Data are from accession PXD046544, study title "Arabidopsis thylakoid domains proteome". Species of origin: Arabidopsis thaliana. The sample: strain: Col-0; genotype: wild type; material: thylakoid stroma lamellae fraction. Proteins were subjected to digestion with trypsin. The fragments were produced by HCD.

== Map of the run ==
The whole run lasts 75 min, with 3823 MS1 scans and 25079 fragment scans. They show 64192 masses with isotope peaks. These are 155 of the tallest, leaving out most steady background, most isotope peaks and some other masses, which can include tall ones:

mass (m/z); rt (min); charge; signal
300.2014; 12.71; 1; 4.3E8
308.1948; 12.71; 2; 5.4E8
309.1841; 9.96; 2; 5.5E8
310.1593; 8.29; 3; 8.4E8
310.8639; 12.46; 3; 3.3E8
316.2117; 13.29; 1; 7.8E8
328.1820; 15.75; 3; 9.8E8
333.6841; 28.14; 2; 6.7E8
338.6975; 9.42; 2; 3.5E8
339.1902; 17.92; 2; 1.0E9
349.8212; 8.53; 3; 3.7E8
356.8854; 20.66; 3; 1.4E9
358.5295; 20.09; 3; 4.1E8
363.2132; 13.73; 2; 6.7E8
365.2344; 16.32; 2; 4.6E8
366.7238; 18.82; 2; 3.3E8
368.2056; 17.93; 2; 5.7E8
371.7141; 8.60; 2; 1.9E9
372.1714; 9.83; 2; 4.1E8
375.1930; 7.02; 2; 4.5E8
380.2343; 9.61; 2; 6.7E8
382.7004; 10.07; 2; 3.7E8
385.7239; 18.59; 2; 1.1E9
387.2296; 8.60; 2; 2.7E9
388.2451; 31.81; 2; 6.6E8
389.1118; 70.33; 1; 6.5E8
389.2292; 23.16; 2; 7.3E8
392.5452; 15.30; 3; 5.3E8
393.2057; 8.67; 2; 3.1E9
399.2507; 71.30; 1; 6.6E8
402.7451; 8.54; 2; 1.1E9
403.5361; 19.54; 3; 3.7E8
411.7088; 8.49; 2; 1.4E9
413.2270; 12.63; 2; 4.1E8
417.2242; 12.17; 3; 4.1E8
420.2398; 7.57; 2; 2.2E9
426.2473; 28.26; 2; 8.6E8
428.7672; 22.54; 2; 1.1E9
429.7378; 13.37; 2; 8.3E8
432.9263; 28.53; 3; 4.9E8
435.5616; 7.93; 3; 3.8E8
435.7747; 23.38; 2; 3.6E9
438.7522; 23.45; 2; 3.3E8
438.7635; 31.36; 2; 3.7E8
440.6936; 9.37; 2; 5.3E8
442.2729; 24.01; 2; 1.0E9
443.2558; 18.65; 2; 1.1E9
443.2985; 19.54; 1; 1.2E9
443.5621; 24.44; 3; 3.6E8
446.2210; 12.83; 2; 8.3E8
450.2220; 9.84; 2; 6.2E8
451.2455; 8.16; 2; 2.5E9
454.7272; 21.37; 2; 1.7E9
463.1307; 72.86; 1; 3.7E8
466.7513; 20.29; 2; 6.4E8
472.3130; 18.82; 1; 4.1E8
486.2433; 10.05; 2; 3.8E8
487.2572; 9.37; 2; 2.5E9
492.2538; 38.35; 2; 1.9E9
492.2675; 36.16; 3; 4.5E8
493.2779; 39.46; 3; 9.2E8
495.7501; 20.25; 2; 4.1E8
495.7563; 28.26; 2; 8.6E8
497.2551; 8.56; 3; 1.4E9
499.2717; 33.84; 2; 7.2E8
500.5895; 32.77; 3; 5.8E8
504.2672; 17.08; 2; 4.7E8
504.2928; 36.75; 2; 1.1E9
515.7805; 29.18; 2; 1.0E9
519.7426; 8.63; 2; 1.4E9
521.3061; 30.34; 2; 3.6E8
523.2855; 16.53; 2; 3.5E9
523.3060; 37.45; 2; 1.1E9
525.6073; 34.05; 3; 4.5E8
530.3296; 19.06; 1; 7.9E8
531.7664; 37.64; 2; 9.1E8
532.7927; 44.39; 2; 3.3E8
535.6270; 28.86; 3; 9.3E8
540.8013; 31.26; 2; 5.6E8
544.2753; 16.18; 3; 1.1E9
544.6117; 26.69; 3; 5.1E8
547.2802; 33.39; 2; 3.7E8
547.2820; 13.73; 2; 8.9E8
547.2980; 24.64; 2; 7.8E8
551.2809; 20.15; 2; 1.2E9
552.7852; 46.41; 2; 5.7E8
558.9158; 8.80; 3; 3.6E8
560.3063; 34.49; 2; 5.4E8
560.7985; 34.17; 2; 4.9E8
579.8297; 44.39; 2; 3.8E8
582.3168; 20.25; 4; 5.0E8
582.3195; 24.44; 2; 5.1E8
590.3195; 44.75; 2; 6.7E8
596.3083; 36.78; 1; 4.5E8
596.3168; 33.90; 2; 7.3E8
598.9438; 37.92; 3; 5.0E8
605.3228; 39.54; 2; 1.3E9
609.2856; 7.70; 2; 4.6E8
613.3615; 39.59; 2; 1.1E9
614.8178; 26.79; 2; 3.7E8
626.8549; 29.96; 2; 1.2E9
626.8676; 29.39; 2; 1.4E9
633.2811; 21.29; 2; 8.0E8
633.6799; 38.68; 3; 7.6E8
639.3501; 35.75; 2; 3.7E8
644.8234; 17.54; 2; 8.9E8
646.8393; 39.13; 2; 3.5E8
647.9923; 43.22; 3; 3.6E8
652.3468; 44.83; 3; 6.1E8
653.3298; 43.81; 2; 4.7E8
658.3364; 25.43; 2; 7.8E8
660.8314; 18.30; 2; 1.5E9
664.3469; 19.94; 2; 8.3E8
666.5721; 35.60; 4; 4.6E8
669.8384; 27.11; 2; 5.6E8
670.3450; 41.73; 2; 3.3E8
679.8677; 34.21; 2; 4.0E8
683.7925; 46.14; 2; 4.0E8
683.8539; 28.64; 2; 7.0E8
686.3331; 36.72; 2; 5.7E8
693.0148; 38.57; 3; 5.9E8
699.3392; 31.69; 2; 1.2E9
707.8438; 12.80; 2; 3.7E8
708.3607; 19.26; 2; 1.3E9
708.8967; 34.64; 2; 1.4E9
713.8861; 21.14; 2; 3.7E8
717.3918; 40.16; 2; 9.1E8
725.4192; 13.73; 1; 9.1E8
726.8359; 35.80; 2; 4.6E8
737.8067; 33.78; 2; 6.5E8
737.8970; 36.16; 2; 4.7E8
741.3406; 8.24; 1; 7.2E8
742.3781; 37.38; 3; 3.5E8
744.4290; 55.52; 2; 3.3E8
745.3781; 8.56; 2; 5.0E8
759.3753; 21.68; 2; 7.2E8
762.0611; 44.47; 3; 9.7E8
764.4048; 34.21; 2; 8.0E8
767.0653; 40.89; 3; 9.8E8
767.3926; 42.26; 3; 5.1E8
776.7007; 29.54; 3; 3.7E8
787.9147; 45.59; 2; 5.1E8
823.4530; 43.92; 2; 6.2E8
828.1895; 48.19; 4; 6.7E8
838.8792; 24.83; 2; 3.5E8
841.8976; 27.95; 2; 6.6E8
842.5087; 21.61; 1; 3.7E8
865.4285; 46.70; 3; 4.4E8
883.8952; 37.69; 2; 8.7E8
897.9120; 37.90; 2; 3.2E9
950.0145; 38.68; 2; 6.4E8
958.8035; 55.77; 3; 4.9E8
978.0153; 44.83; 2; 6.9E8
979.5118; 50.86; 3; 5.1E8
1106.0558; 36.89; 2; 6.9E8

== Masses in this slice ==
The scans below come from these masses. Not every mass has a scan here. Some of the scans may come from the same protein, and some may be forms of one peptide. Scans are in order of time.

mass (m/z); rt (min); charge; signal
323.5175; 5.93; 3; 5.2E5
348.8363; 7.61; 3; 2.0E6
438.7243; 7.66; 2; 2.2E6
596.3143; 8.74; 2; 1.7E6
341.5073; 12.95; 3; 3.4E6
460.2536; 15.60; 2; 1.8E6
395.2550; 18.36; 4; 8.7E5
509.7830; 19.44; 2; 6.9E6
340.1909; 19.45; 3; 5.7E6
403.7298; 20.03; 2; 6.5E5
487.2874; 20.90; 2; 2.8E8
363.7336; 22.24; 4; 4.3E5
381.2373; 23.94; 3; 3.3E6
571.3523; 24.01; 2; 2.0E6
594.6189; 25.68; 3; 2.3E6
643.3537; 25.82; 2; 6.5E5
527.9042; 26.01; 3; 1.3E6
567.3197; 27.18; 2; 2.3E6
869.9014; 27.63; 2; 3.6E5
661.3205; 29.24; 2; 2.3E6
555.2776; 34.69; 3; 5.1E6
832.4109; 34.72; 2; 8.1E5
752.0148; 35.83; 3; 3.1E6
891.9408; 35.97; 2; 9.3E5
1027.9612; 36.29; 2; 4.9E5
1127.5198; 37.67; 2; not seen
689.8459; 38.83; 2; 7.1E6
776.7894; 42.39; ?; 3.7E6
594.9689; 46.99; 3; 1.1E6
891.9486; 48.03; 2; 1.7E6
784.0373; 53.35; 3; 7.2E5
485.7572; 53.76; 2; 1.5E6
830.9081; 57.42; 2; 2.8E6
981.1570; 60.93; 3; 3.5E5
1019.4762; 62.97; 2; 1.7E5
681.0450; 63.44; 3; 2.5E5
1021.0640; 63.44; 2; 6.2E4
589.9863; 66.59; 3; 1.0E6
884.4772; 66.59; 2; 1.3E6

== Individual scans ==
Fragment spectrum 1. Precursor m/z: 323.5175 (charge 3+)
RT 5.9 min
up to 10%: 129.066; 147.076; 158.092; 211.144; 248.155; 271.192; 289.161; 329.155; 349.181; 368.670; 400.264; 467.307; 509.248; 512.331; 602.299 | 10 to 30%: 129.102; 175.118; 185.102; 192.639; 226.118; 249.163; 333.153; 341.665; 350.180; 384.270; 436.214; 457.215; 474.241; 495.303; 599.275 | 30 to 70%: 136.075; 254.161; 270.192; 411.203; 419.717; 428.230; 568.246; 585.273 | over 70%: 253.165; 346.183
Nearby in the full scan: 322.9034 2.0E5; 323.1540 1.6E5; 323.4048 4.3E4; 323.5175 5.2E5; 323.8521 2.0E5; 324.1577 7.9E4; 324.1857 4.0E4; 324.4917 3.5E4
Potential peptides: {"IRPQQGNR": 0.99}
Source protein: NAD(P)H-quinone oxidoreductase subunit K, chloroplastic (ndhK, P56756)
Peak labels: 158.092 y1-NH3, 175.118 y1, 226.118 int(PQ), 248.155 b4++, 253.165 b2-NH3, 254.161 int(RP), 270.192 b2, 289.161 y2, 329.155 y3-NH3, 341.665 y6-NH3++, 346.183 y3, 350.180 y6++, 419.717 y7-NH3++, 428.230 y7++, 457.215 y4-NH3, 467.307 a4, 474.241 y4, 495.303 b4, 585.273 y5-NH3, 602.299 y5

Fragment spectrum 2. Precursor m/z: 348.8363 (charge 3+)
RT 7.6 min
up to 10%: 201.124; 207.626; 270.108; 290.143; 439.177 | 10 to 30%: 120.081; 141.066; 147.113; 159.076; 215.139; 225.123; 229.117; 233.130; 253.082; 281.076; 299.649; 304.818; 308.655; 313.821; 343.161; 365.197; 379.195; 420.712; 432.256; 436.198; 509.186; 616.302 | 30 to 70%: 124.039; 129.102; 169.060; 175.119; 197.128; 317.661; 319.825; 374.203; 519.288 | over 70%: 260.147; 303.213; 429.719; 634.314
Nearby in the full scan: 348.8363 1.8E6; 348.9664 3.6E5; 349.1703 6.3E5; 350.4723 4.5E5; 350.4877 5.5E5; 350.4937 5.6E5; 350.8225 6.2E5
Potential peptides: {"N(-nh3)AELDSEKR": 0.75, "another sequence or form": 0.25}
Source protein: Chlorophyll a-b binding protein CP29.2, chloroplastic (LHCB4.2, Q9XF88) (or a close relative), if the peptide is right
Peak labels: 141.066 a2, 169.060 b2, 175.119 y1, 201.124 int(LD-CO), 207.626 y3-H2O++, 229.117 int(LD), 260.147 y4++, 270.108 a3, 281.076 b3-NH3, 303.213 y2, 308.655 y5-H2O++, 317.661 y5++, 343.161 precursor-NH3+++, 365.197 y6-H2O++, 374.203 y6++, 429.719 y7-H2O++, 432.256 y3, 509.186 b5-NH3, 519.288 y4, 616.302 y5-H2O, 634.314 y5

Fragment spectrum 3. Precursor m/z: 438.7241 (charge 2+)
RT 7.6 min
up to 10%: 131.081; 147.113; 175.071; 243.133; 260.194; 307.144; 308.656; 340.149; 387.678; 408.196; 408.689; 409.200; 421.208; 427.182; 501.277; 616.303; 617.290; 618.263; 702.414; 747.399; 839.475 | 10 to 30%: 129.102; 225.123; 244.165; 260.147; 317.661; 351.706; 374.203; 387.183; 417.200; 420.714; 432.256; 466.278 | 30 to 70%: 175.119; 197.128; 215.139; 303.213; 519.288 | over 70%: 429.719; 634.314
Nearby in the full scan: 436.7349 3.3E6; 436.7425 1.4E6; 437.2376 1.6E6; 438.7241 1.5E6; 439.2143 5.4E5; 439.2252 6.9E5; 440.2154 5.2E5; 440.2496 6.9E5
Potential peptides: {"ELDSEKR": 0.99}
Source protein: Chlorophyll a-b binding protein CP29.2, chloroplastic (LHCB4.2, Q9XF88) (or a close relative)
Peak labels: 175.119 y1, 215.139 a2, 225.123 b2-H2O, 243.133 b2, 260.147 y4++, 303.213 y2, 308.656 y5-H2O++, 317.661 y5++, 340.149 b3-H2O, 374.203 y6++, 427.182 b4-H2O, 429.719 precursor-H2O++, 432.256 y3, 501.277 y4-H2O, 519.288 y4, 616.303 y5-H2O, 617.290 y5-NH3, 634.314 y5, 747.399 y6

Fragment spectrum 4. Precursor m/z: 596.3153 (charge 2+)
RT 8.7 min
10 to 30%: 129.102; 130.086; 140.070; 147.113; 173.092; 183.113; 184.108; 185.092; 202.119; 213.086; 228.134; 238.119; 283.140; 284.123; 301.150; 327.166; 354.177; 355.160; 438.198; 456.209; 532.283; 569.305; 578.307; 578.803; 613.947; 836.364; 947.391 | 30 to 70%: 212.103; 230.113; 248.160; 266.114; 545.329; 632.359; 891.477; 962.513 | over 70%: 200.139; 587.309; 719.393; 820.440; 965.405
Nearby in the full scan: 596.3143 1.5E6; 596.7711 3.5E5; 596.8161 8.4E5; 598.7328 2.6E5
Potential peptides: {"QTAATSSPTVTK": 0.99}
Source protein: Protochlorophyllide reductase B, chloroplastic (PORB, P21218)
Peak labels: 129.102 y1-H2O, 130.086 y1-NH3, 147.113 y1, 173.092 int(TA), 185.092 int(SP), 202.119 a2, 212.103 b2-H2O, 213.086 b2-NH3, 230.113 b2, 248.160 y2, 283.140 b3-H2O, 284.123 b3-NH3, 301.150 b3, 354.177 b4-H2O, 355.160 b4-NH3, 456.209 b5-NH3, 532.283 y11++, 545.329 y5, 587.309 precursor-H2O++, 632.359 y6, 719.393 y7, 820.440 y8, 891.477 y9, 962.513 y10

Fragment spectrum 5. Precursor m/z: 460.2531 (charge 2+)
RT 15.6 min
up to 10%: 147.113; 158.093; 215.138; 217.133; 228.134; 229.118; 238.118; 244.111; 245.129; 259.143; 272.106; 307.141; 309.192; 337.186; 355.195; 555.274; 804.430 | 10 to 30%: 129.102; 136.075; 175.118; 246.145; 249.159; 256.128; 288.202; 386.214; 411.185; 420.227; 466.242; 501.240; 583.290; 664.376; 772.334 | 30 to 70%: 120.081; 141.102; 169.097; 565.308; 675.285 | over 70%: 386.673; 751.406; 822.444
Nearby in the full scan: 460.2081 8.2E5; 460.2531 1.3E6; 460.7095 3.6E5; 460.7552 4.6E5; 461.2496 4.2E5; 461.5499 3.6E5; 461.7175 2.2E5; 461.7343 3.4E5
Potential peptides: {"PASVVQYR": 0.99}
Source protein: Protein ACTIVITY OF BC1 COMPLEX KINASE 3, chloroplastic (ABC1K3, Q9MA15)
Peak labels: 136.075 imm(Y), 141.102 a2, 158.093 y1-NH3, 169.097 b2, 175.118 y1, 228.134 a3, 238.118 b3-H2O, 256.128 b3, 337.186 b4-H2O, 355.195 b4, 466.242 y3, 565.308 y4, 664.376 y5, 751.406 y6, 804.430 y7-H2O, 822.444 y7

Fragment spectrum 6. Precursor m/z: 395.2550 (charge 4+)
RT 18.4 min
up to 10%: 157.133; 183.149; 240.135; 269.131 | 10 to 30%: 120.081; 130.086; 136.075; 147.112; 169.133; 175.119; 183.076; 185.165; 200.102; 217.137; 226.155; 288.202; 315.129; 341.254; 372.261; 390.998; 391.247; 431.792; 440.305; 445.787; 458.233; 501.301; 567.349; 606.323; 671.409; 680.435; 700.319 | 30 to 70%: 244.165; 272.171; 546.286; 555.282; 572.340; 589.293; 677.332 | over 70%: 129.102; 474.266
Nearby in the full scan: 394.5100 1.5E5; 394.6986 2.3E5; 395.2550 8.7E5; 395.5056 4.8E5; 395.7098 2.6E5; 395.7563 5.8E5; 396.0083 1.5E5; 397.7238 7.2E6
Potential peptides: {"KVIKPELVVAEKPK": 0.99}
Source protein: Protein RETICULATA-RELATED 6, chloroplastic (RER6, Q8RWG3)
Peak labels: 129.102 y1-H2O, 130.086 y1-NH3, 147.112 y1, 226.155 y2-H2O, 244.165 y2, 341.254 b3, 372.261 y3, 390.998 precursor-NH3++++, 391.247 precursor-NH3++++ 13C, 445.787 b8-NH3++, 501.301 y4, 572.340 y5, 671.409 y6

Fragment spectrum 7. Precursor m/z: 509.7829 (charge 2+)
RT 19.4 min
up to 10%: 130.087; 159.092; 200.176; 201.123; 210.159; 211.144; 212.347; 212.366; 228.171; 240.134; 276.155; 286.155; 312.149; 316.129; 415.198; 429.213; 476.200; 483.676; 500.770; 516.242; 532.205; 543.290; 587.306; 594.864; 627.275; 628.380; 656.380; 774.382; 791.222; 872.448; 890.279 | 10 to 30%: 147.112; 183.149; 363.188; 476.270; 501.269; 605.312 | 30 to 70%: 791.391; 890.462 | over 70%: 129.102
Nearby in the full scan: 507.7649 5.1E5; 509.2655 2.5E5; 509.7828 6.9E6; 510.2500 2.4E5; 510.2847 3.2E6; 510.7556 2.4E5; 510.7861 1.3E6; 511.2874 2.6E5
Potential peptides: {"KVWEISEK": 0.99}
Source protein: Protochlorophyllide reductase B, chloroplastic (PORB, P21218)
Peak labels: 129.102 y1-H2O, 130.087 y1-NH3, 147.112 y1, 159.092 imm(W), 200.176 a2, 201.123 int(IS), 210.159 b2-H2O, 211.144 b2-NH3, 228.171 b2, 276.155 y2, 286.155 int(VW), 316.129 int(WE), 363.188 y3, 415.198 int(VWE), 429.213 int(WEI), 476.270 y4, 500.770 precursor-H2O++, 501.269 precursor-NH3++, 516.242 int(WEIS), 543.290 b4, 587.306 y5-H2O, 605.312 y5, 628.380 a5, 656.380 b5, 791.391 y6, 872.448 b7, 890.462 y7

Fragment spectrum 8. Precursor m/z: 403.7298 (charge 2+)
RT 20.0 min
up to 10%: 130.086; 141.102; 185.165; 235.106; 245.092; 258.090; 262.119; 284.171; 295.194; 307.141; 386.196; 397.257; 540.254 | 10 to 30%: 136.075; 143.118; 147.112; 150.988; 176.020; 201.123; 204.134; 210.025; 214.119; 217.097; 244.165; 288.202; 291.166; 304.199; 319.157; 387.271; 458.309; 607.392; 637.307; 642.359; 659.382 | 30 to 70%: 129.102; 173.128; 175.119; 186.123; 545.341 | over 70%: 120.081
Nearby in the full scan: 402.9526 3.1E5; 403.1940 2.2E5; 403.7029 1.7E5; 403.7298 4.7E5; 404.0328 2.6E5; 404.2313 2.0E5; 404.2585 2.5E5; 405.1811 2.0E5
Potential peptides: {"FNSAVLR": 0.99}
Source protein: Probable plastid-lipid-associated protein 11, chloroplastic (PAP11, O81304)
Peak labels: 120.081 imm(F), 175.119 y1, 245.092 b2-NH3, 262.119 b2, 288.202 y2, 387.271 y3, 458.309 y4, 545.341 y5, 642.359 y6-NH3, 659.382 y6

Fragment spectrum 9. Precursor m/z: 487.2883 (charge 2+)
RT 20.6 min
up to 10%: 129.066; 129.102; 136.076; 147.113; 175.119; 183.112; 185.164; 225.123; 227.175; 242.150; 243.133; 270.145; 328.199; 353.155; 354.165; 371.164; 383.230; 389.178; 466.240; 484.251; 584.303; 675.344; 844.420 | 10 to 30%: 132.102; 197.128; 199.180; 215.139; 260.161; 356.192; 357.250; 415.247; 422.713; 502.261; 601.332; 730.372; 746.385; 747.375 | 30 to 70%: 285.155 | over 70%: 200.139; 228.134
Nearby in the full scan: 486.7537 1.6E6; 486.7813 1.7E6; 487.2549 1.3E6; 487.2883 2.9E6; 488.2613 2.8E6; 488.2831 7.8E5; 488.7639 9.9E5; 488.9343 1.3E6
Potential peptides: {"LIAC(cam)GTPLK selected as M+1": 0.55, "another sequence or form": 0.45}
Source protein: Protein RETICULATA-RELATED 6, chloroplastic (RER6, Q8RWG3) (or a close relative), if the peptide is right
Peak labels: 129.102 y1-H2O, 147.113 y1, 199.180 a2, 227.175 b2, 357.250 y3, 675.344 y6, 746.385 y7

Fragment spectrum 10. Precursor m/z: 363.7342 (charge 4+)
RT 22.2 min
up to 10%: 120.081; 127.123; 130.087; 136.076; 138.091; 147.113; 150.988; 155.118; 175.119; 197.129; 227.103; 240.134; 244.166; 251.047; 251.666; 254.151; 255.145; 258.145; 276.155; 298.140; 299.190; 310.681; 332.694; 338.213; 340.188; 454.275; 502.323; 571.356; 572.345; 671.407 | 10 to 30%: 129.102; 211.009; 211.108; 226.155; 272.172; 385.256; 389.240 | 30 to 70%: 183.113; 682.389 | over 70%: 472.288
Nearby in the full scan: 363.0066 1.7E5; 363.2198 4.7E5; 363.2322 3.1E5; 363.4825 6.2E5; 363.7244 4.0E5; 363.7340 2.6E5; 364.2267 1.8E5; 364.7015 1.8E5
Potential peptides: {"VIKPELVVAEKPK selected as M+2": 0.70, "another sequence or form": 0.30}
Source protein: Protein RETICULATA-RELATED 6, chloroplastic (RER6, Q8RWG3), if the peptide is right
Peak labels: 129.102 y1-H2O, 130.087 y1-NH3, 147.113 y1, 226.155 y2-H2O, 244.166 y2, 572.345 y5, 671.407 y6

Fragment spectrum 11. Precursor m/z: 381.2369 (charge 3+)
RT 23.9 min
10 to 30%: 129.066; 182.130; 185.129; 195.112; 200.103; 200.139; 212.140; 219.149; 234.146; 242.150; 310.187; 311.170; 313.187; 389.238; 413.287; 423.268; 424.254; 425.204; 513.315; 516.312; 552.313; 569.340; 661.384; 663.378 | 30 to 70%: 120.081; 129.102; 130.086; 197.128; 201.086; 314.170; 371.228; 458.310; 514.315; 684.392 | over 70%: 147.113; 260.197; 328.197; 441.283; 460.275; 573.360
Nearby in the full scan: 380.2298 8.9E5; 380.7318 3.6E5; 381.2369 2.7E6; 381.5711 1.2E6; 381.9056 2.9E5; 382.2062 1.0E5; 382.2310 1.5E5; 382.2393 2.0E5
Potential peptides: {"KAQLQLAEIK": 0.99}
Source protein: Chlorophyll a-b binding protein CP29.2, chloroplastic (LHCB4.2, Q9XF88)
Peak labels: 129.102 y1-H2O, 130.086 y1-NH3, 147.113 y1, 182.130 b2-H2O, 185.129 int(LA), 200.103 int(AQ), 200.139 b2, 201.086 int(AE), 212.140 b4-H2O++, 242.150 int(QL), 260.197 y2, 310.187 b3-H2O, 311.170 b3-NH3, 313.187 int(AQL), 314.170 int(LAE), 328.197 b3, 371.228 y3-H2O, 389.238 y3, 413.287 a4, 423.268 b4-H2O, 424.254 b4-NH3, 441.283 b4, 460.275 y4, 552.313 b5-NH3, 569.340 b5, 573.360 y5, 684.392 y6-NH3

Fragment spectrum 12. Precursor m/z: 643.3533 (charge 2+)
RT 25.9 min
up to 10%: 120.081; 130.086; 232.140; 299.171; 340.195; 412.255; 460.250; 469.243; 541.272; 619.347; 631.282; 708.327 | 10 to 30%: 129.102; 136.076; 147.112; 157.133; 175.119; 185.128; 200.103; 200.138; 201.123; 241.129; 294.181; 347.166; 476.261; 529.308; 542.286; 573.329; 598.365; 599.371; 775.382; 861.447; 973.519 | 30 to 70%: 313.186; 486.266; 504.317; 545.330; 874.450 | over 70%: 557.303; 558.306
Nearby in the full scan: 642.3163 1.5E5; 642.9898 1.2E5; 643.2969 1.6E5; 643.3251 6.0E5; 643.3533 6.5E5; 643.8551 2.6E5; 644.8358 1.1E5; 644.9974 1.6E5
Potential peptides: {"LAQVVS(fo)DPSLTK": 0.75, "LAQVVSDPS(fo)LTK": 0.10, "another sequence or form": 0.15}
The peaks do not settle the modification site.
Source protein: Protochlorophyllide reductase B, chloroplastic (PORB, P21218)
Peak labels (best match): 129.102 y1-H2O, 130.086 y1-NH3, 147.112 y1, 157.133 a2, 185.128 b2, 299.171 int(AQV), 313.186 b3, 412.255 b4, 542.286 y10-H2O++, 545.330 y5, 775.382 y7, 874.450 y8, 973.519 y9

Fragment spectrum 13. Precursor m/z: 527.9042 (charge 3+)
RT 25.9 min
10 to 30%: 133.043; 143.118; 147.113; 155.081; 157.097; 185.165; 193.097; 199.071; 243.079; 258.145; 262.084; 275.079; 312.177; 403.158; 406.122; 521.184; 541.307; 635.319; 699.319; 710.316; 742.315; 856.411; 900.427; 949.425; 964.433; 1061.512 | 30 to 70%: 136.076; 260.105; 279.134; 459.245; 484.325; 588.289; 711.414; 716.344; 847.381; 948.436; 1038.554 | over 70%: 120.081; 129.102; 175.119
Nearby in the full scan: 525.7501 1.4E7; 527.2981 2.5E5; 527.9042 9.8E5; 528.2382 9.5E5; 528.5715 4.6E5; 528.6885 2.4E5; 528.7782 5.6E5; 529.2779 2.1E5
Potential peptides: {"VC(cam)NM(ox)LTMQEFHR": 0.99}
Source protein: Protochlorophyllide reductase B, chloroplastic (PORB, P21218) (or a close relative)
Peak labels: 120.081 imm(F), 133.043 imm(C(cam)), 175.119 y1, 260.105 b2, 262.084 int(NM(ox)), 275.079 int(C(cam)N), 312.177 y2, 459.245 y3, 521.184 b4, 588.289 y4, 699.319 y5-NH3, 716.344 y5, 847.381 y6, 948.436 y7, 1061.512 y8

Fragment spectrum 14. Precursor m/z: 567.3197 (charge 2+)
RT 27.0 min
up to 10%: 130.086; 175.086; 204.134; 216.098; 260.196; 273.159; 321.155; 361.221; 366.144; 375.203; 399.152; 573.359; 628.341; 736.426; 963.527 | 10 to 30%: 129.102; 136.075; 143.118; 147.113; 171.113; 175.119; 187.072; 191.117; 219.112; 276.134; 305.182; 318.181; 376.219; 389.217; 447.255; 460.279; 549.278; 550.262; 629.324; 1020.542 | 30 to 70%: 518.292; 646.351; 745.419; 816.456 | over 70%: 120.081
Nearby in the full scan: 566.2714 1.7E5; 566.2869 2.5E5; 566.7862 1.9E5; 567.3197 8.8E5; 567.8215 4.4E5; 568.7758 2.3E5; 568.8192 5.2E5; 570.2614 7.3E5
Potential peptides: {"LGFAVQAAATGK": 0.99}
Source protein: Chlorophyll a-b binding protein CP29.2, chloroplastic (LHCB4.2, Q9XF88) (or a close relative)
Peak labels: 120.081 imm(F), 129.102 y1-H2O, 130.086 y1-NH3, 143.118 a2, 147.113 y1, 171.113 b2, 191.117 int(FA-CO), 204.134 y2, 219.112 int(FA), 276.134 int(GFA), 305.182 y3, 318.181 b3, 361.221 a4, 375.203 int(GFAV), 376.219 y4, 389.217 b4, 447.255 y5, 518.292 y6, 628.341 y7-H2O, 629.324 y7-NH3, 646.351 y7, 745.419 y8, 816.456 y9, 963.527 y10, 1020.542 y11

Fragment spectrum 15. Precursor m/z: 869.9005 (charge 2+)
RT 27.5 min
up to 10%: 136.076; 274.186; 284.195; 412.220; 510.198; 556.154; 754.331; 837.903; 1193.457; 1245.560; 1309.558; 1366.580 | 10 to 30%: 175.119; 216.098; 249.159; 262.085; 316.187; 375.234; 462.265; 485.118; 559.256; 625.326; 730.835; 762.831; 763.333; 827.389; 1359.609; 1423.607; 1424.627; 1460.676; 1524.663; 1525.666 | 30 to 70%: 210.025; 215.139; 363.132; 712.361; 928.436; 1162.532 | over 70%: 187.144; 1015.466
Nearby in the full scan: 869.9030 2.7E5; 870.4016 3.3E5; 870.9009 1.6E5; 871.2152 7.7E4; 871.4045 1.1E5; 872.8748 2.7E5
Potential peptides: {"TITGGM(ox)FSTDSYSTVR": 0.99}
Source protein: NAD(P)H-quinone oxidoreductase subunit K, chloroplastic (ndhK, P56756)
Peak labels: 136.076 imm(Y), 175.119 y1, 187.144 a2, 215.139 b2, 216.098 int(TGG), 262.085 int(GGM(ox)), 274.186 y2, 316.187 b3, 363.132 int(TGGM(ox)), 375.234 y3, 412.220 b5-H2O, 462.265 y4, 559.256 b6-H2O, 625.326 y5, 712.361 y6, 730.835 y14-CH4SO++, 754.331 y14-NH3++, 762.831 y14++, 763.333 y14++ 13C, 827.389 y7, 837.903 precursor-CH4SO++, 928.436 y8, 1015.466 y9, 1162.532 y10, 1309.558 y11, 1359.609 y13-CH4SO, 1366.580 y12, 1423.607 y13, 1524.663 y14, 1525.666 y14 13C

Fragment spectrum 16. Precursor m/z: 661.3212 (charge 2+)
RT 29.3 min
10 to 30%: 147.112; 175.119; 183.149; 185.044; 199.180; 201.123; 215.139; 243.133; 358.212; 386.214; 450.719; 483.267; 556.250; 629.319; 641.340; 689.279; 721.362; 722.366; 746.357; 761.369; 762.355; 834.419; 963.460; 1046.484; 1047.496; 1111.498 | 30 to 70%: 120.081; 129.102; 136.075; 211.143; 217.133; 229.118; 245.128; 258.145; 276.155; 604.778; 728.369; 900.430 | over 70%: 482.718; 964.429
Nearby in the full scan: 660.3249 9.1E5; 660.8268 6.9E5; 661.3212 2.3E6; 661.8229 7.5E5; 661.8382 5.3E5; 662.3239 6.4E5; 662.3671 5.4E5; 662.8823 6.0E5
Potential peptides: {"IPFPM(ox)EVTDEK": 0.99}
Source protein: Glutamyl-tRNA reductase-binding protein, chloroplastic (GLUTRBP, Q9LU39)
Peak labels: 120.081 imm(F), 129.102 y1-H2O, 147.112 y1, 183.149 a2, 201.123 int(VT), 211.143 b2, 217.133 int(PF-CO), 229.118 int(EV), 245.128 int(PF), 258.145 y2-H2O, 276.155 y2, 358.212 b3, 450.719 y8-CH4SO++, 482.718 y8++, 556.250 y9++, 604.778 y10++, 629.319 precursor-CH4SO++, 689.279 int(PM(ox)EVTD), 900.430 y8-CH4SO, 964.429 y8, 1046.484 b9, 1047.496 y9-CH4SO, 1111.498 y9

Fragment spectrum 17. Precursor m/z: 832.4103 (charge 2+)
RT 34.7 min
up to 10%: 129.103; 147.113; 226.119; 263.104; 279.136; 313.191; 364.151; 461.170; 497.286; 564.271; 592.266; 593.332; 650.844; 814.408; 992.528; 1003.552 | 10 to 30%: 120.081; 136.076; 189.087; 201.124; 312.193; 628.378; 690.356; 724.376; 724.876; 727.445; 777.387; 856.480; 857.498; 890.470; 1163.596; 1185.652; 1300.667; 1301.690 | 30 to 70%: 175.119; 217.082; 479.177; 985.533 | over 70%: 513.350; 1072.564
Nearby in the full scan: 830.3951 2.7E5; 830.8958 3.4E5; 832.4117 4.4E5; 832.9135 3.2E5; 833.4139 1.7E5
Potential peptides: {"SEFDLSEEVDPIKR": 0.99}
Source protein: 2,3-bisphosphoglycerate-independent phosphoglycerate mutase (At3g53470, F4JAF4)
Peak labels: 120.081 imm(F), 175.119 y1, 189.087 a2, 201.124 int(LS), 217.082 b2, 263.104 int(FD), 364.151 b3, 461.170 b4-H2O, 479.177 b4, 513.350 y4, 592.266 b5, 593.332 y10++, 628.378 y5, 650.844 y11++, 724.376 y12++, 724.876 y12++ 13C, 727.445 y6, 856.480 y7, 985.533 y8, 1072.564 y9, 1185.652 y10, 1300.667 y11

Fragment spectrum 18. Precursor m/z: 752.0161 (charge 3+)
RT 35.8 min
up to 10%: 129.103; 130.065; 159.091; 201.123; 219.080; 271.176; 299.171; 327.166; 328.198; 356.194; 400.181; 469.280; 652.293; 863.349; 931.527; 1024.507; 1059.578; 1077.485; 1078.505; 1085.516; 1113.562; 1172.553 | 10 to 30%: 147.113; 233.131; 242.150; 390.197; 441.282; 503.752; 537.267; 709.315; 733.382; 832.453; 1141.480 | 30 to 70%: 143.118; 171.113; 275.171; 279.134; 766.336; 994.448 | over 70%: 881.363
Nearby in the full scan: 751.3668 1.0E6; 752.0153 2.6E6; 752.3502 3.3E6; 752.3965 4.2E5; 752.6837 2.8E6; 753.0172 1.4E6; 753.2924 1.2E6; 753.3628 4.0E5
Potential peptides: {"GLAGGLN(deam)GLNSSAM(ox)IDGGDFDGAK": 0.75, "GLAGGLNGLN(deam)SSAM(ox)IDGGDFDGAK": 0.15}
The peaks do not settle the modification site.
Source protein: Protochlorophyllide reductase B, chloroplastic (PORB, P21218)
Peak labels (best match): 129.103 y1-H2O, 143.118 a2, 147.113 y1, 171.113 b2, 201.123 y2-NH3, 219.080 int(AM(ox)), 242.150 b3, 271.176 a4, 275.171 y3, 299.171 b4, 328.198 a5, 356.194 b5, 390.197 y4, 400.181 int(N(deam)GLN), 441.282 a6, 469.280 b6, 537.267 y5, 652.293 y6, 709.315 y7, 766.336 y8, 863.349 y9-H2O, 881.363 y9, 994.448 y10, 1024.507 b12-H2O, 1077.485 y11-CH4SO, 1113.562 b13, 1141.480 y11

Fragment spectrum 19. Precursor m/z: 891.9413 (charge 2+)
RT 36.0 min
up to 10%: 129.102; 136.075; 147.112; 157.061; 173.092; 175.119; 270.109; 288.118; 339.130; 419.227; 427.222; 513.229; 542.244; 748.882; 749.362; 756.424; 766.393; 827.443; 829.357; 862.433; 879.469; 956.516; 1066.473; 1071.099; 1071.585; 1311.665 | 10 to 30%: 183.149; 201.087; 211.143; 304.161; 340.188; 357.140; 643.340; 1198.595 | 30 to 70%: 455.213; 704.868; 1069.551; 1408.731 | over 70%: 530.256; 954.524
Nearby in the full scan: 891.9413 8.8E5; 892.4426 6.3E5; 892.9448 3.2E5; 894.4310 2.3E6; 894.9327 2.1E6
Potential peptides: {"AESSPLEDPTLLPEER": 0.99}
Source protein: Sodium-dependent phosphate transport protein 1, chloroplastic (ANTR1, O82390)
Peak labels: 173.092 a2, 175.119 y1, 183.149 int(PL-CO), 201.087 b2, 211.143 int(PL), 270.109 b3-H2O, 288.118 b3, 304.161 y2, 340.188 int(PLE), 357.140 b4-H2O, 455.213 int(PLED), 513.229 y4-NH3, 530.256 y4, 643.340 y5, 704.868 y12++, 756.424 y6, 829.357 b8, 954.524 y8, 1069.551 y9, 1198.595 y10, 1408.731 y12

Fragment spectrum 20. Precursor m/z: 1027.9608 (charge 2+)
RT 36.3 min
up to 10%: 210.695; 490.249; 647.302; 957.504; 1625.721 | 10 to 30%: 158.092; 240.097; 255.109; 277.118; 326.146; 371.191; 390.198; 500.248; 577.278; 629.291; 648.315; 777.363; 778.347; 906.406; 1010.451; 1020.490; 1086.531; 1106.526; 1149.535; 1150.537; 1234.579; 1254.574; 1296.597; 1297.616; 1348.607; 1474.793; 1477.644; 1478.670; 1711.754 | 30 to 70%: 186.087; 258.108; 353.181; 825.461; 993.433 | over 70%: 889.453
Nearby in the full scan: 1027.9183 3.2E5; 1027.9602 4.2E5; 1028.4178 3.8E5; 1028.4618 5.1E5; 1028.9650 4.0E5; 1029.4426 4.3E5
Potential peptides: {"NASASFENQLSEEASDVEK": 0.99}
Source protein: Protochlorophyllide reductase B, chloroplastic (PORB, P21218)
Peak labels: 158.092 a2, 186.087 b2, 255.109 b3-H2O, 326.146 b4-H2O, 490.249 y4, 577.278 y5, 648.315 y6, 777.363 y7, 906.406 y8, 993.433 y9, 1106.526 y10, 1149.535 b11, 1150.537 b11 13C, 1234.579 y11, 1348.607 y12, 1477.644 y13, 1711.754 y15

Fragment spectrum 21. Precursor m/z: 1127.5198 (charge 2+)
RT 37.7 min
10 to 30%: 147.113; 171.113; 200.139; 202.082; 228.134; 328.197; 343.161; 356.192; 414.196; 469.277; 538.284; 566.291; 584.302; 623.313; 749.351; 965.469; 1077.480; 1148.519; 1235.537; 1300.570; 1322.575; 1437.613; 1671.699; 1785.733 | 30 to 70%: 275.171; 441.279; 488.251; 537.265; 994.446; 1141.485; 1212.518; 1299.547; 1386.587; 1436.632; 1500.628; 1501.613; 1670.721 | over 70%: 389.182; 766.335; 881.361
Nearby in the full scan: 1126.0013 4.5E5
Potential peptides: {"GLAGGLN(deam)GLNSSAM(ox)IDGGDFDGAK": 0.98}
Source protein: Protochlorophyllide reductase B, chloroplastic (PORB, P21218)
Peak labels: 147.113 y1, 171.113 b2, 200.139 y2-H2O, 202.082 int(NS), 228.134 int(LN), 275.171 y3, 328.197 a5, 343.161 int(GGLN(deam)), 356.192 b5, 441.279 a6, 469.277 b6, 537.265 y5, 566.291 b7-H2O, 584.302 b7, 623.313 b8-H2O, 766.335 y8, 881.361 y9, 994.446 y10, 1077.480 y11-CH4SO, 1141.485 y11, 1148.519 y12-CH4SO, 1212.518 y12, 1299.547 y13, 1322.575 y14-CH4SO, 1386.587 y14, 1436.632 y15-CH4SO, 1500.628 y15, 1670.721 y17

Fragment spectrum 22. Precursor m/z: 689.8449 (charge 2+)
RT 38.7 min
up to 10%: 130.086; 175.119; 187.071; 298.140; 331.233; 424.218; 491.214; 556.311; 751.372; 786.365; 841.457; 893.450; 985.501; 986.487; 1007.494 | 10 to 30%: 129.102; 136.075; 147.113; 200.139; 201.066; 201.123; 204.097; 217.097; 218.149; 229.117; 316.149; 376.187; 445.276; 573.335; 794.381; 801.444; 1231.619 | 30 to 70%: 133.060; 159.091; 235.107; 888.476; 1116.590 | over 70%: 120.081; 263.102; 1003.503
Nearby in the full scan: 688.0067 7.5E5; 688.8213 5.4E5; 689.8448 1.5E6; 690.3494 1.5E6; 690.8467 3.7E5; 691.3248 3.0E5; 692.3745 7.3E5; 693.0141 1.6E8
Potential peptides: {"FDLDSLDQNLAK": 0.50, "FDIDSLDQNLAK": 0.50}
Mass alone cannot separate the I and L versions.
Source protein: Chlorophyll a-b binding protein CP29.2, chloroplastic (LHCB4.2, Q9XF88) (or a close relative)
Peak labels (best match): 120.081 imm(F), 129.102 y1-H2O, 130.086 y1-NH3, 147.113 y1, 200.139 y2-H2O, 201.123 y2-NH3, 218.149 y2, 229.117 int(DL), 235.107 a2, 263.102 b2, 298.140 int(LDS-H2O), 316.149 int(LDS), 331.233 y3, 376.187 b3, 445.276 y4, 491.214 b4, 556.311 y5-NH3, 573.335 y5, 801.444 y7, 888.476 y8, 985.501 y9-H2O, 1003.503 y9, 1116.590 y10, 1231.619 y11

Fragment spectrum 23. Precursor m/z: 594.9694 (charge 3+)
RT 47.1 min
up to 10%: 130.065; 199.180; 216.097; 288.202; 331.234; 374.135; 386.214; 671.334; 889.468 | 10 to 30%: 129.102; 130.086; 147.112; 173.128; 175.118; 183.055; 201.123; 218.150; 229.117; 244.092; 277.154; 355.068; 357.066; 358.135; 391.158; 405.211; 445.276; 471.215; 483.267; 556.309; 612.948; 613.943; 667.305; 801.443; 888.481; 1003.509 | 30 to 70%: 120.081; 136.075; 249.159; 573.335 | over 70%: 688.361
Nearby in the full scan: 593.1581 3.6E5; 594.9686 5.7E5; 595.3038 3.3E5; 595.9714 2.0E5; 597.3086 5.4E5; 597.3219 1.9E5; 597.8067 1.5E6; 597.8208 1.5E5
Potential peptides: {"YLQFDLDSLDQNLAK": 0.50, "YLQFDIDSLDQNLAK": 0.50}
Mass alone cannot separate the I and L versions.
Source protein: Chlorophyll a-b binding protein CP29.2, chloroplastic (LHCB4.2, Q9XF88) (or a close relative)
Peak labels (best match): 120.081 imm(F), 129.102 y1-H2O, 130.086 y1-NH3, 136.075 imm(Y), 147.112 y1, 201.123 y2-NH3, 216.097 int(DQ-CO), 218.150 y2, 229.117 int(DL), 244.092 int(DQ), 249.159 a2, 277.154 b2, 331.234 y3, 358.135 int(DQN), 391.158 int(QFD), 405.211 b3, 445.276 y4, 556.309 y5-NH3, 573.335 y5, 667.305 b5, 671.334 y6-NH3, 688.361 y6, 801.443 y7, 888.481 y8, 1003.509 y9

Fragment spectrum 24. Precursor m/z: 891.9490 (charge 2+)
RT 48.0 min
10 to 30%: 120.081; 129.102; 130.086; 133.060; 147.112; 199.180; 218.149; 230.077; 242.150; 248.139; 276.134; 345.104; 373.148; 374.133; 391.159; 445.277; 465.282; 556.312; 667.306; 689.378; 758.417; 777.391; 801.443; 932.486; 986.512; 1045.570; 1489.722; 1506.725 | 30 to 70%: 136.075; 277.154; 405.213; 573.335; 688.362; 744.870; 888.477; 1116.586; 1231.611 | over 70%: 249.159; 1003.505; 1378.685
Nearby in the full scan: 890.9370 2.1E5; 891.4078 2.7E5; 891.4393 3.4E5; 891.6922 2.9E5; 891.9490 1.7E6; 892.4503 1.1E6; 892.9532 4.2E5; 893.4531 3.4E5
Potential peptides: {"YLQFDLDSLDQNLAK": 0.50, "YLQFDIDSLDQNLAK": 0.50}
Mass alone cannot separate the I and L versions.
Source protein: Chlorophyll a-b binding protein CP29.2, chloroplastic (LHCB4.2, Q9XF88) (or a close relative)
Peak labels (best match): 120.081 imm(F), 129.102 y1-H2O, 130.086 y1-NH3, 136.075 imm(Y), 147.112 y1, 218.149 y2, 242.150 int(LQ), 248.139 int(QF-CO), 249.159 a2, 276.134 int(QF), 277.154 b2, 391.159 int(QFD), 405.213 b3, 445.277 y4, 556.312 y5-NH3, 573.335 y5, 667.306 b5, 688.362 y6, 744.870 y13-H2O++, 801.443 y7, 888.477 y8, 1003.505 y9, 1116.586 y10, 1231.611 y11, 1378.685 y12, 1489.722 y13-NH3

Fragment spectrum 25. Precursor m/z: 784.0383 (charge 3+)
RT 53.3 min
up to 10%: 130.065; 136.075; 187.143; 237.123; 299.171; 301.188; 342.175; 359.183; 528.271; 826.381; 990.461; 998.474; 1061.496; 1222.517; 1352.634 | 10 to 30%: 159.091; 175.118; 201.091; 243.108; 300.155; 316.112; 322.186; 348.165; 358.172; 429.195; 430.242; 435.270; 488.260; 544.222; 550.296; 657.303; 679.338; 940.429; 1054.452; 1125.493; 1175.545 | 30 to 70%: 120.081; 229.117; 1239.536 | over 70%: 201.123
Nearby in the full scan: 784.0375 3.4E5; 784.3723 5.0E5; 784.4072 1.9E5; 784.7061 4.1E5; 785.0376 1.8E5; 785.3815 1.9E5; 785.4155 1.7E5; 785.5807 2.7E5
Potential peptides: {"DIAEDIVNQINANNM(ox)EDIFR": 0.99}
Source protein: Glutamyl-tRNA reductase-binding protein, chloroplastic (GLUTRBP, Q9LU39)
Peak labels: 120.081 imm(F), 175.118 y1, 201.123 a2, 229.117 b2, 243.108 int(NQ), 299.171 int(INA), 300.155 b3, 316.112 int(AED), 322.186 y2, 342.175 int(VNQ), 429.195 b4, 435.270 y3, 544.222 b5, 550.296 y4, 657.303 b6, 679.338 y5, 826.381 y6, 990.461 y8-CH4SO, 998.474 b9, 1054.452 y8, 1061.496 y18++, 1125.493 y9, 1175.545 precursor++, 1222.517 y10-NH3, 1239.536 y10, 1352.634 y11

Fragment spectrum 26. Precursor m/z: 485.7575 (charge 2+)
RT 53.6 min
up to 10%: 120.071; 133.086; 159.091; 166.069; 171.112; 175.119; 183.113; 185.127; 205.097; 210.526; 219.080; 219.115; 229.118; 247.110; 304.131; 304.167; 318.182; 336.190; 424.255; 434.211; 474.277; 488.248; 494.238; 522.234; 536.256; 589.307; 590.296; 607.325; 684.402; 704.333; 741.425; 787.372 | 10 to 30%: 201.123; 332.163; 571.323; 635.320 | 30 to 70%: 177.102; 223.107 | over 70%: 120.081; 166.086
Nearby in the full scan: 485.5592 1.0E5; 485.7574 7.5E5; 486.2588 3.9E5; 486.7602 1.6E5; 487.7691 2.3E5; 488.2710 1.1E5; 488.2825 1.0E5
Potential peptides: {"LAM(ox)VGFLGF": 0.99}
Source protein: Chlorophyll a-b binding protein CP29.2, chloroplastic (LHCB4.2, Q9XF88)
Peak labels: 120.081 imm(F), 166.086 y1, 171.112 int(LG), 185.127 b2, 205.097 y2-H2O, 219.080 int(AM(ox)), 219.115 int(M(ox)V-CO), 223.107 y2, 247.110 int(M(ox)V), 304.131 int(M(ox)VG), 304.167 a3, 318.182 y3-H2O, 332.163 b3, 336.190 y3, 424.255 b5-CH4SO, 488.248 b5, 571.323 b6-CH4SO, 607.325 a6, 635.320 b6, 684.402 b7-CH4SO, 741.425 b8-CH4SO

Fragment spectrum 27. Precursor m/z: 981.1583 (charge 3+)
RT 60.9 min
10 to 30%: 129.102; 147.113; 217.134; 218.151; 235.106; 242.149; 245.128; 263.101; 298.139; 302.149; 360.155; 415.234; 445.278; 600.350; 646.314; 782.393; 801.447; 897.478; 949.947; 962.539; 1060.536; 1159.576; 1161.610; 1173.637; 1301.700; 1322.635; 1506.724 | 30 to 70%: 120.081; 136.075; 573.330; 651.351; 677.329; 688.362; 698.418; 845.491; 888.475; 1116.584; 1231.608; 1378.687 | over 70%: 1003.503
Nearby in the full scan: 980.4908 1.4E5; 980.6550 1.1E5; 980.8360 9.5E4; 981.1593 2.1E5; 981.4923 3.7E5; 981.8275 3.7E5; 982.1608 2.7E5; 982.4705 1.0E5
Potential peptides: {"FDPFGLGKPAEYLQFDLDSLDQNLAK": 0.50, "FDPFGLGKPAEYLQFDIDSLDQNLAK": 0.50}
Mass alone cannot separate the I and L versions.
Source protein: Chlorophyll a-b binding protein CP29.2, chloroplastic (LHCB4.2, Q9XF88) (or a close relative)
Peak labels (best match): 120.081 imm(F), 129.102 y1-H2O, 136.075 imm(Y), 147.113 y1, 217.134 int(PF-CO), 218.151 y2, 235.106 a2, 242.149 int(LQ), 245.128 int(PF), 263.101 b2, 298.139 int(PAE), 302.149 int(PFG), 360.155 b3, 415.234 int(PFGL), 445.278 y4, 573.330 y5, 600.350 int(PFGLGK), 677.329 b6, 688.362 y6, 782.393 b14++, 801.447 y7, 888.475 y8, 1003.503 y9, 1116.584 y10, 1159.576 b11, 1231.608 y11, 1322.635 b12, 1378.687 y12, 1506.724 y13

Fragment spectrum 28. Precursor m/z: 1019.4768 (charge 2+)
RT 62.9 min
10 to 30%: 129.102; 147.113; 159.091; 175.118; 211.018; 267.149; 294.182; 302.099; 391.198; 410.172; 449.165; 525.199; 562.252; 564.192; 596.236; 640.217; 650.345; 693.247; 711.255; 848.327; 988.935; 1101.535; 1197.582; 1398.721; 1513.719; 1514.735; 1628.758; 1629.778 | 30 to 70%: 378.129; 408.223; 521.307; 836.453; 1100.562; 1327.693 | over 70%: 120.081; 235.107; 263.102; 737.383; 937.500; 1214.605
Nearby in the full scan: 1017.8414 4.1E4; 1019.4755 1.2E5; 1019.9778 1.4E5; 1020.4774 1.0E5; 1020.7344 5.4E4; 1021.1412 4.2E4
Potential peptides: {"DFFDDALNYTVSELNFK": 0.99}
Source protein: Protein ACTIVITY OF BC1 COMPLEX KINASE 3, chloroplastic (ABC1K3, Q9MA15)
Peak labels: 120.081 imm(F), 129.102 y1-H2O, 147.113 y1, 235.107 a2, 263.102 b2, 294.182 y2, 302.099 int(DDA), 378.129 int(FDD), 391.198 y3-NH3, 408.223 y3, 410.172 b3, 449.165 int(FDDA), 521.307 y4, 525.199 b4, 640.217 b5, 650.345 y5, 693.247 b6-H2O, 711.255 b6, 737.383 y6, 836.453 y7, 937.500 y8, 1100.562 y9, 1197.582 y10-NH3, 1214.605 y10, 1327.693 y11, 1398.721 y12, 1628.758 y14

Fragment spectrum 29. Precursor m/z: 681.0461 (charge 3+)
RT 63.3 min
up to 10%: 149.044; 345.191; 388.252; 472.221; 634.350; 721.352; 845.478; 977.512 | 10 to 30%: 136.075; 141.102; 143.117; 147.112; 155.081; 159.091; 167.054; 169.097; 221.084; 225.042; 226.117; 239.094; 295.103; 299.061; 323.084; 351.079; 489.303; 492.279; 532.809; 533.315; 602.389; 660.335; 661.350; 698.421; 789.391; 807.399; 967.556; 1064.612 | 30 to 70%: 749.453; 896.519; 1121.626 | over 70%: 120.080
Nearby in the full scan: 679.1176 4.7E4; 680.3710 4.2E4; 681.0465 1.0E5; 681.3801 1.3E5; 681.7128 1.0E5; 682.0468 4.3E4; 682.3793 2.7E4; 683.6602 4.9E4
Potential peptides: {"IM(ox)QTIGFLGPAFFLTQLK": 0.99}
Source protein: Sodium-dependent phosphate transport protein 1, chloroplastic (ANTR1, O82390)
Peak labels: 120.080 imm(F), 141.102 int(PA-CO), 147.112 y1, 155.081 int(GP), 169.097 int(PA), 226.117 int(GPA), 388.252 y3, 472.221 b4-H2O, 489.303 y4, 532.809 y9++, 533.315 y9++ 13C, 602.389 y5, 660.335 b6, 749.453 y6, 789.391 b7-H2O, 807.399 b7, 896.519 y7, 967.556 y8, 977.512 b9, 1064.612 y9, 1121.626 y10

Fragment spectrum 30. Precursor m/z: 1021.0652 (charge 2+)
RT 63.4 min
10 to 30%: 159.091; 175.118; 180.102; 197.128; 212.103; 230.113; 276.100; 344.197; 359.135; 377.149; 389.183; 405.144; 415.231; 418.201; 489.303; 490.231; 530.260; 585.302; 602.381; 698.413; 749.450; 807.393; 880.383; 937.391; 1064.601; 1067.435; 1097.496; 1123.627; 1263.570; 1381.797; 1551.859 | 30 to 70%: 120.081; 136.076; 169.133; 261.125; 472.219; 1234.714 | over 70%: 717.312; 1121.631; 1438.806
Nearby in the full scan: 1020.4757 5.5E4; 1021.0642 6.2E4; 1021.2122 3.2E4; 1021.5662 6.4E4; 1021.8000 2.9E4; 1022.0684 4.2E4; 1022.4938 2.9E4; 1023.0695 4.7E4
The same neutral mass as scan 29, at another charge and at about the same time. Shared peaks include scan 29's b7, y4, y5, y6, y9 and y10.
Potential peptides: {"IM(ox)QTIGFLGPAFFLTQLK": 0.99}
Source protein: Sodium-dependent phosphate transport protein 1, chloroplastic (ANTR1, O82390)
Peak labels: 120.081 imm(F), 197.128 b2-CH4SO, 212.103 int(QT-H2O), 230.113 int(QT), 261.125 b2, 276.100 int(M(ox)Q), 359.135 int(M(ox)QT-H2O), 377.149 int(M(ox)QT), 389.183 b3, 415.231 int(FLGP), 472.219 b4-H2O, 489.303 y4, 490.231 b4, 585.302 b5-H2O, 602.381 y5, 749.450 y6, 807.393 b7, 1064.601 y9, 1121.631 y10, 1234.714 y11, 1381.797 y12, 1438.806 y13, 1551.859 y14

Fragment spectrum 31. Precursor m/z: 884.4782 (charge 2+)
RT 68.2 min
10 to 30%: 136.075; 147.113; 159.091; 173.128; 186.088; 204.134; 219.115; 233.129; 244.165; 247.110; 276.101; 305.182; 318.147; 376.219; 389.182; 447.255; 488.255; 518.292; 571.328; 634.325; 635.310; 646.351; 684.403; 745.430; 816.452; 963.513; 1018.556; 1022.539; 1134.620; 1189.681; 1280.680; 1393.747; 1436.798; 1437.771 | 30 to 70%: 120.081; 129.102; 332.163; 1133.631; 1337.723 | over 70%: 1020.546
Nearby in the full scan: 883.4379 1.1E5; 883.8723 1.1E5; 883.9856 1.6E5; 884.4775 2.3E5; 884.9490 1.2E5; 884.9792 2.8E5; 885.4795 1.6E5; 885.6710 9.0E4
Compared with scan 26, the neutral mass is about 797.44 Da heavier. The peaks in common include that scan's b3 and b5. Moved by the same mass: scan 26's y1 to 963.513 (y10 here), y2 to 1020.546 (y11 here), y3 to 1133.631 (y12 here).
Potential peptides: {"LAM(ox)VGFLGFAVQAAATGK": 0.99}
Source protein: Chlorophyll a-b binding protein CP29.2, chloroplastic (LHCB4.2, Q9XF88)
Peak labels: 120.081 imm(F), 129.102 y1-H2O, 147.113 y1, 204.134 y2, 219.115 int(M(ox)V-CO), 247.110 int(M(ox)V), 305.182 y3, 318.147 int(AM(ox)V), 332.163 b3, 376.219 y4, 447.255 y5, 488.255 b5, 518.292 y6, 646.351 y7, 684.403 b7-CH4SO, 745.430 y8, 816.452 y9, 963.513 y10, 1020.546 y11, 1133.631 y12, 1280.680 y13, 1337.723 y14, 1436.798 y15

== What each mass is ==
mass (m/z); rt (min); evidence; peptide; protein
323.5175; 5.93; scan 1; IRPQQGNR; ndhK
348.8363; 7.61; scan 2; N(-nh3)AELDSEKR (uncertain); LHCB4.2 (or a close relative), if the peptide is right
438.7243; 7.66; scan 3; ELDSEKR; LHCB4.2 (or a close relative)
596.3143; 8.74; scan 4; QTAATSSPTVTK; PORB
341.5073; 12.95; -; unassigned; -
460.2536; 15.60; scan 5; PASVVQYR; ABC1K3
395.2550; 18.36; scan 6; KVIKPELVVAEKPK; RER6
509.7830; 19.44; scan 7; KVWEISEK; PORB
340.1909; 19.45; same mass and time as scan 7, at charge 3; KVWEISEK; PORB
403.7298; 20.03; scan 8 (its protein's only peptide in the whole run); FNSAVLR; PAP11 (rests on one peptide)
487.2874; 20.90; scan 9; LIAC(cam)GTPLK selected as M+1 (uncertain); RER6 (or a close relative), if the peptide is right
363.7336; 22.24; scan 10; VIKPELVVAEKPK selected as M+2 (uncertain); RER6, if the peptide is right
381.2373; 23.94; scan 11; KAQLQLAEIK; LHCB4.2
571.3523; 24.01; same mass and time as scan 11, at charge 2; KAQLQLAEIK; LHCB4.2
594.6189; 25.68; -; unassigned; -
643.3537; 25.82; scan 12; LAQVVS(fo)DPSLTK (site uncertain); PORB
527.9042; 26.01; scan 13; VC(cam)NM(ox)LTMQEFHR; PORB (or a close relative)
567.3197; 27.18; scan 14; LGFAVQAAATGK; LHCB4.2 (or a close relative)
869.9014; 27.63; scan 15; TITGGM(ox)FSTDSYSTVR; ndhK
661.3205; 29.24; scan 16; IPFPM(ox)EVTDEK; GLUTRBP
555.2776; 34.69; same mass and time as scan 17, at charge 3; SEFDLSEEVDPIKR; 2,3-bisphosphoglycerate-independent phosphoglycerate mutase (F4JAF4)
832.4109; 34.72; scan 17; SEFDLSEEVDPIKR; 2,3-bisphosphoglycerate-independent phosphoglycerate mutase (F4JAF4)
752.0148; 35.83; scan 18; GLAGGLN(deam)GLNSSAM(ox)IDGGDFDGAK (site uncertain); PORB
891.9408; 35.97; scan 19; AESSPLEDPTLLPEER; ANTR1
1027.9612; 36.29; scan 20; NASASFENQLSEEASDVEK; PORB
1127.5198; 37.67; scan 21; GLAGGLN(deam)GLNSSAM(ox)IDGGDFDGAK; PORB
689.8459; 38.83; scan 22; FDLDSLDQNLAK (I or L uncertain); LHCB4.2 (or a close relative)
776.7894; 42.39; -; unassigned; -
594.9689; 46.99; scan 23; YLQFDLDSLDQNLAK (I or L uncertain); LHCB4.2 (or a close relative)
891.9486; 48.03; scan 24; YLQFDLDSLDQNLAK (I or L uncertain); LHCB4.2 (or a close relative)
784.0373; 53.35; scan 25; DIAEDIVNQINANNM(ox)EDIFR; GLUTRBP
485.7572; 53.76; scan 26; LAM(ox)VGFLGF; LHCB4.2
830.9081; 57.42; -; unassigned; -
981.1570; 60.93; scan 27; FDPFGLGKPAEYLQFDLDSLDQNLAK (I or L uncertain); LHCB4.2 (or a close relative)
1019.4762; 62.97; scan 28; DFFDDALNYTVSELNFK; ABC1K3
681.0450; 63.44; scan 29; IM(ox)QTIGFLGPAFFLTQLK; ANTR1
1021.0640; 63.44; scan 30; IM(ox)QTIGFLGPAFFLTQLK; ANTR1
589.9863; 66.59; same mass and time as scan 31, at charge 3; LAM(ox)VGFLGFAVQAAATGK; LHCB4.2
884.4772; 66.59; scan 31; LAM(ox)VGFLGFAVQAAATGK; LHCB4.2

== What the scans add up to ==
- Scans 1 and 15: 2 peptides of NAD(P)H-quinone oxidoreductase subunit K, chloroplastic (ndhK, P56756). These scans cover residues 109-124 and 166-173 of its 225 residues.
- Scans 3, 11, 14, 22, 23, 24, 26, 27 and 31: 8 peptides of Chlorophyll a-b binding protein CP29.2, chloroplastic (LHCB4.2, Q9XF88). These scans cover residues 75-100, 206-212, 232-241 and 245-262 of its 287 residues. 5 of the peptides could also come from a close relative. Scan 2 may belong here too.
- Scans 4, 7, 12, 13, 18, 20 and 21: 6 peptides of Protochlorophyllide reductase B, chloroplastic (PORB, P21218). These scans cover residues 67-78, 251-274, 281-292, 348-359, 368-386 and 389-396 of its 401 residues. 1 of the peptides could also come from a close relative.
- Scans 5 and 28: 2 peptides of Protein ACTIVITY OF BC1 COMPLEX KINASE 3, chloroplastic (ABC1K3, Q9MA15). These scans cover residues 65-72 and 452-468 of its 711 residues.
- Scans 16 and 25: 2 peptides of Glutamyl-tRNA reductase-binding protein, chloroplastic (GLUTRBP, Q9LU39). These scans cover residues 202-221 and 261-271 of its 317 residues.
- Scans 19, 29 and 30: 2 peptides of Sodium-dependent phosphate transport protein 1, chloroplastic (ANTR1, O82390). These scans cover residues 281-296 and 397-414 of its 512 residues.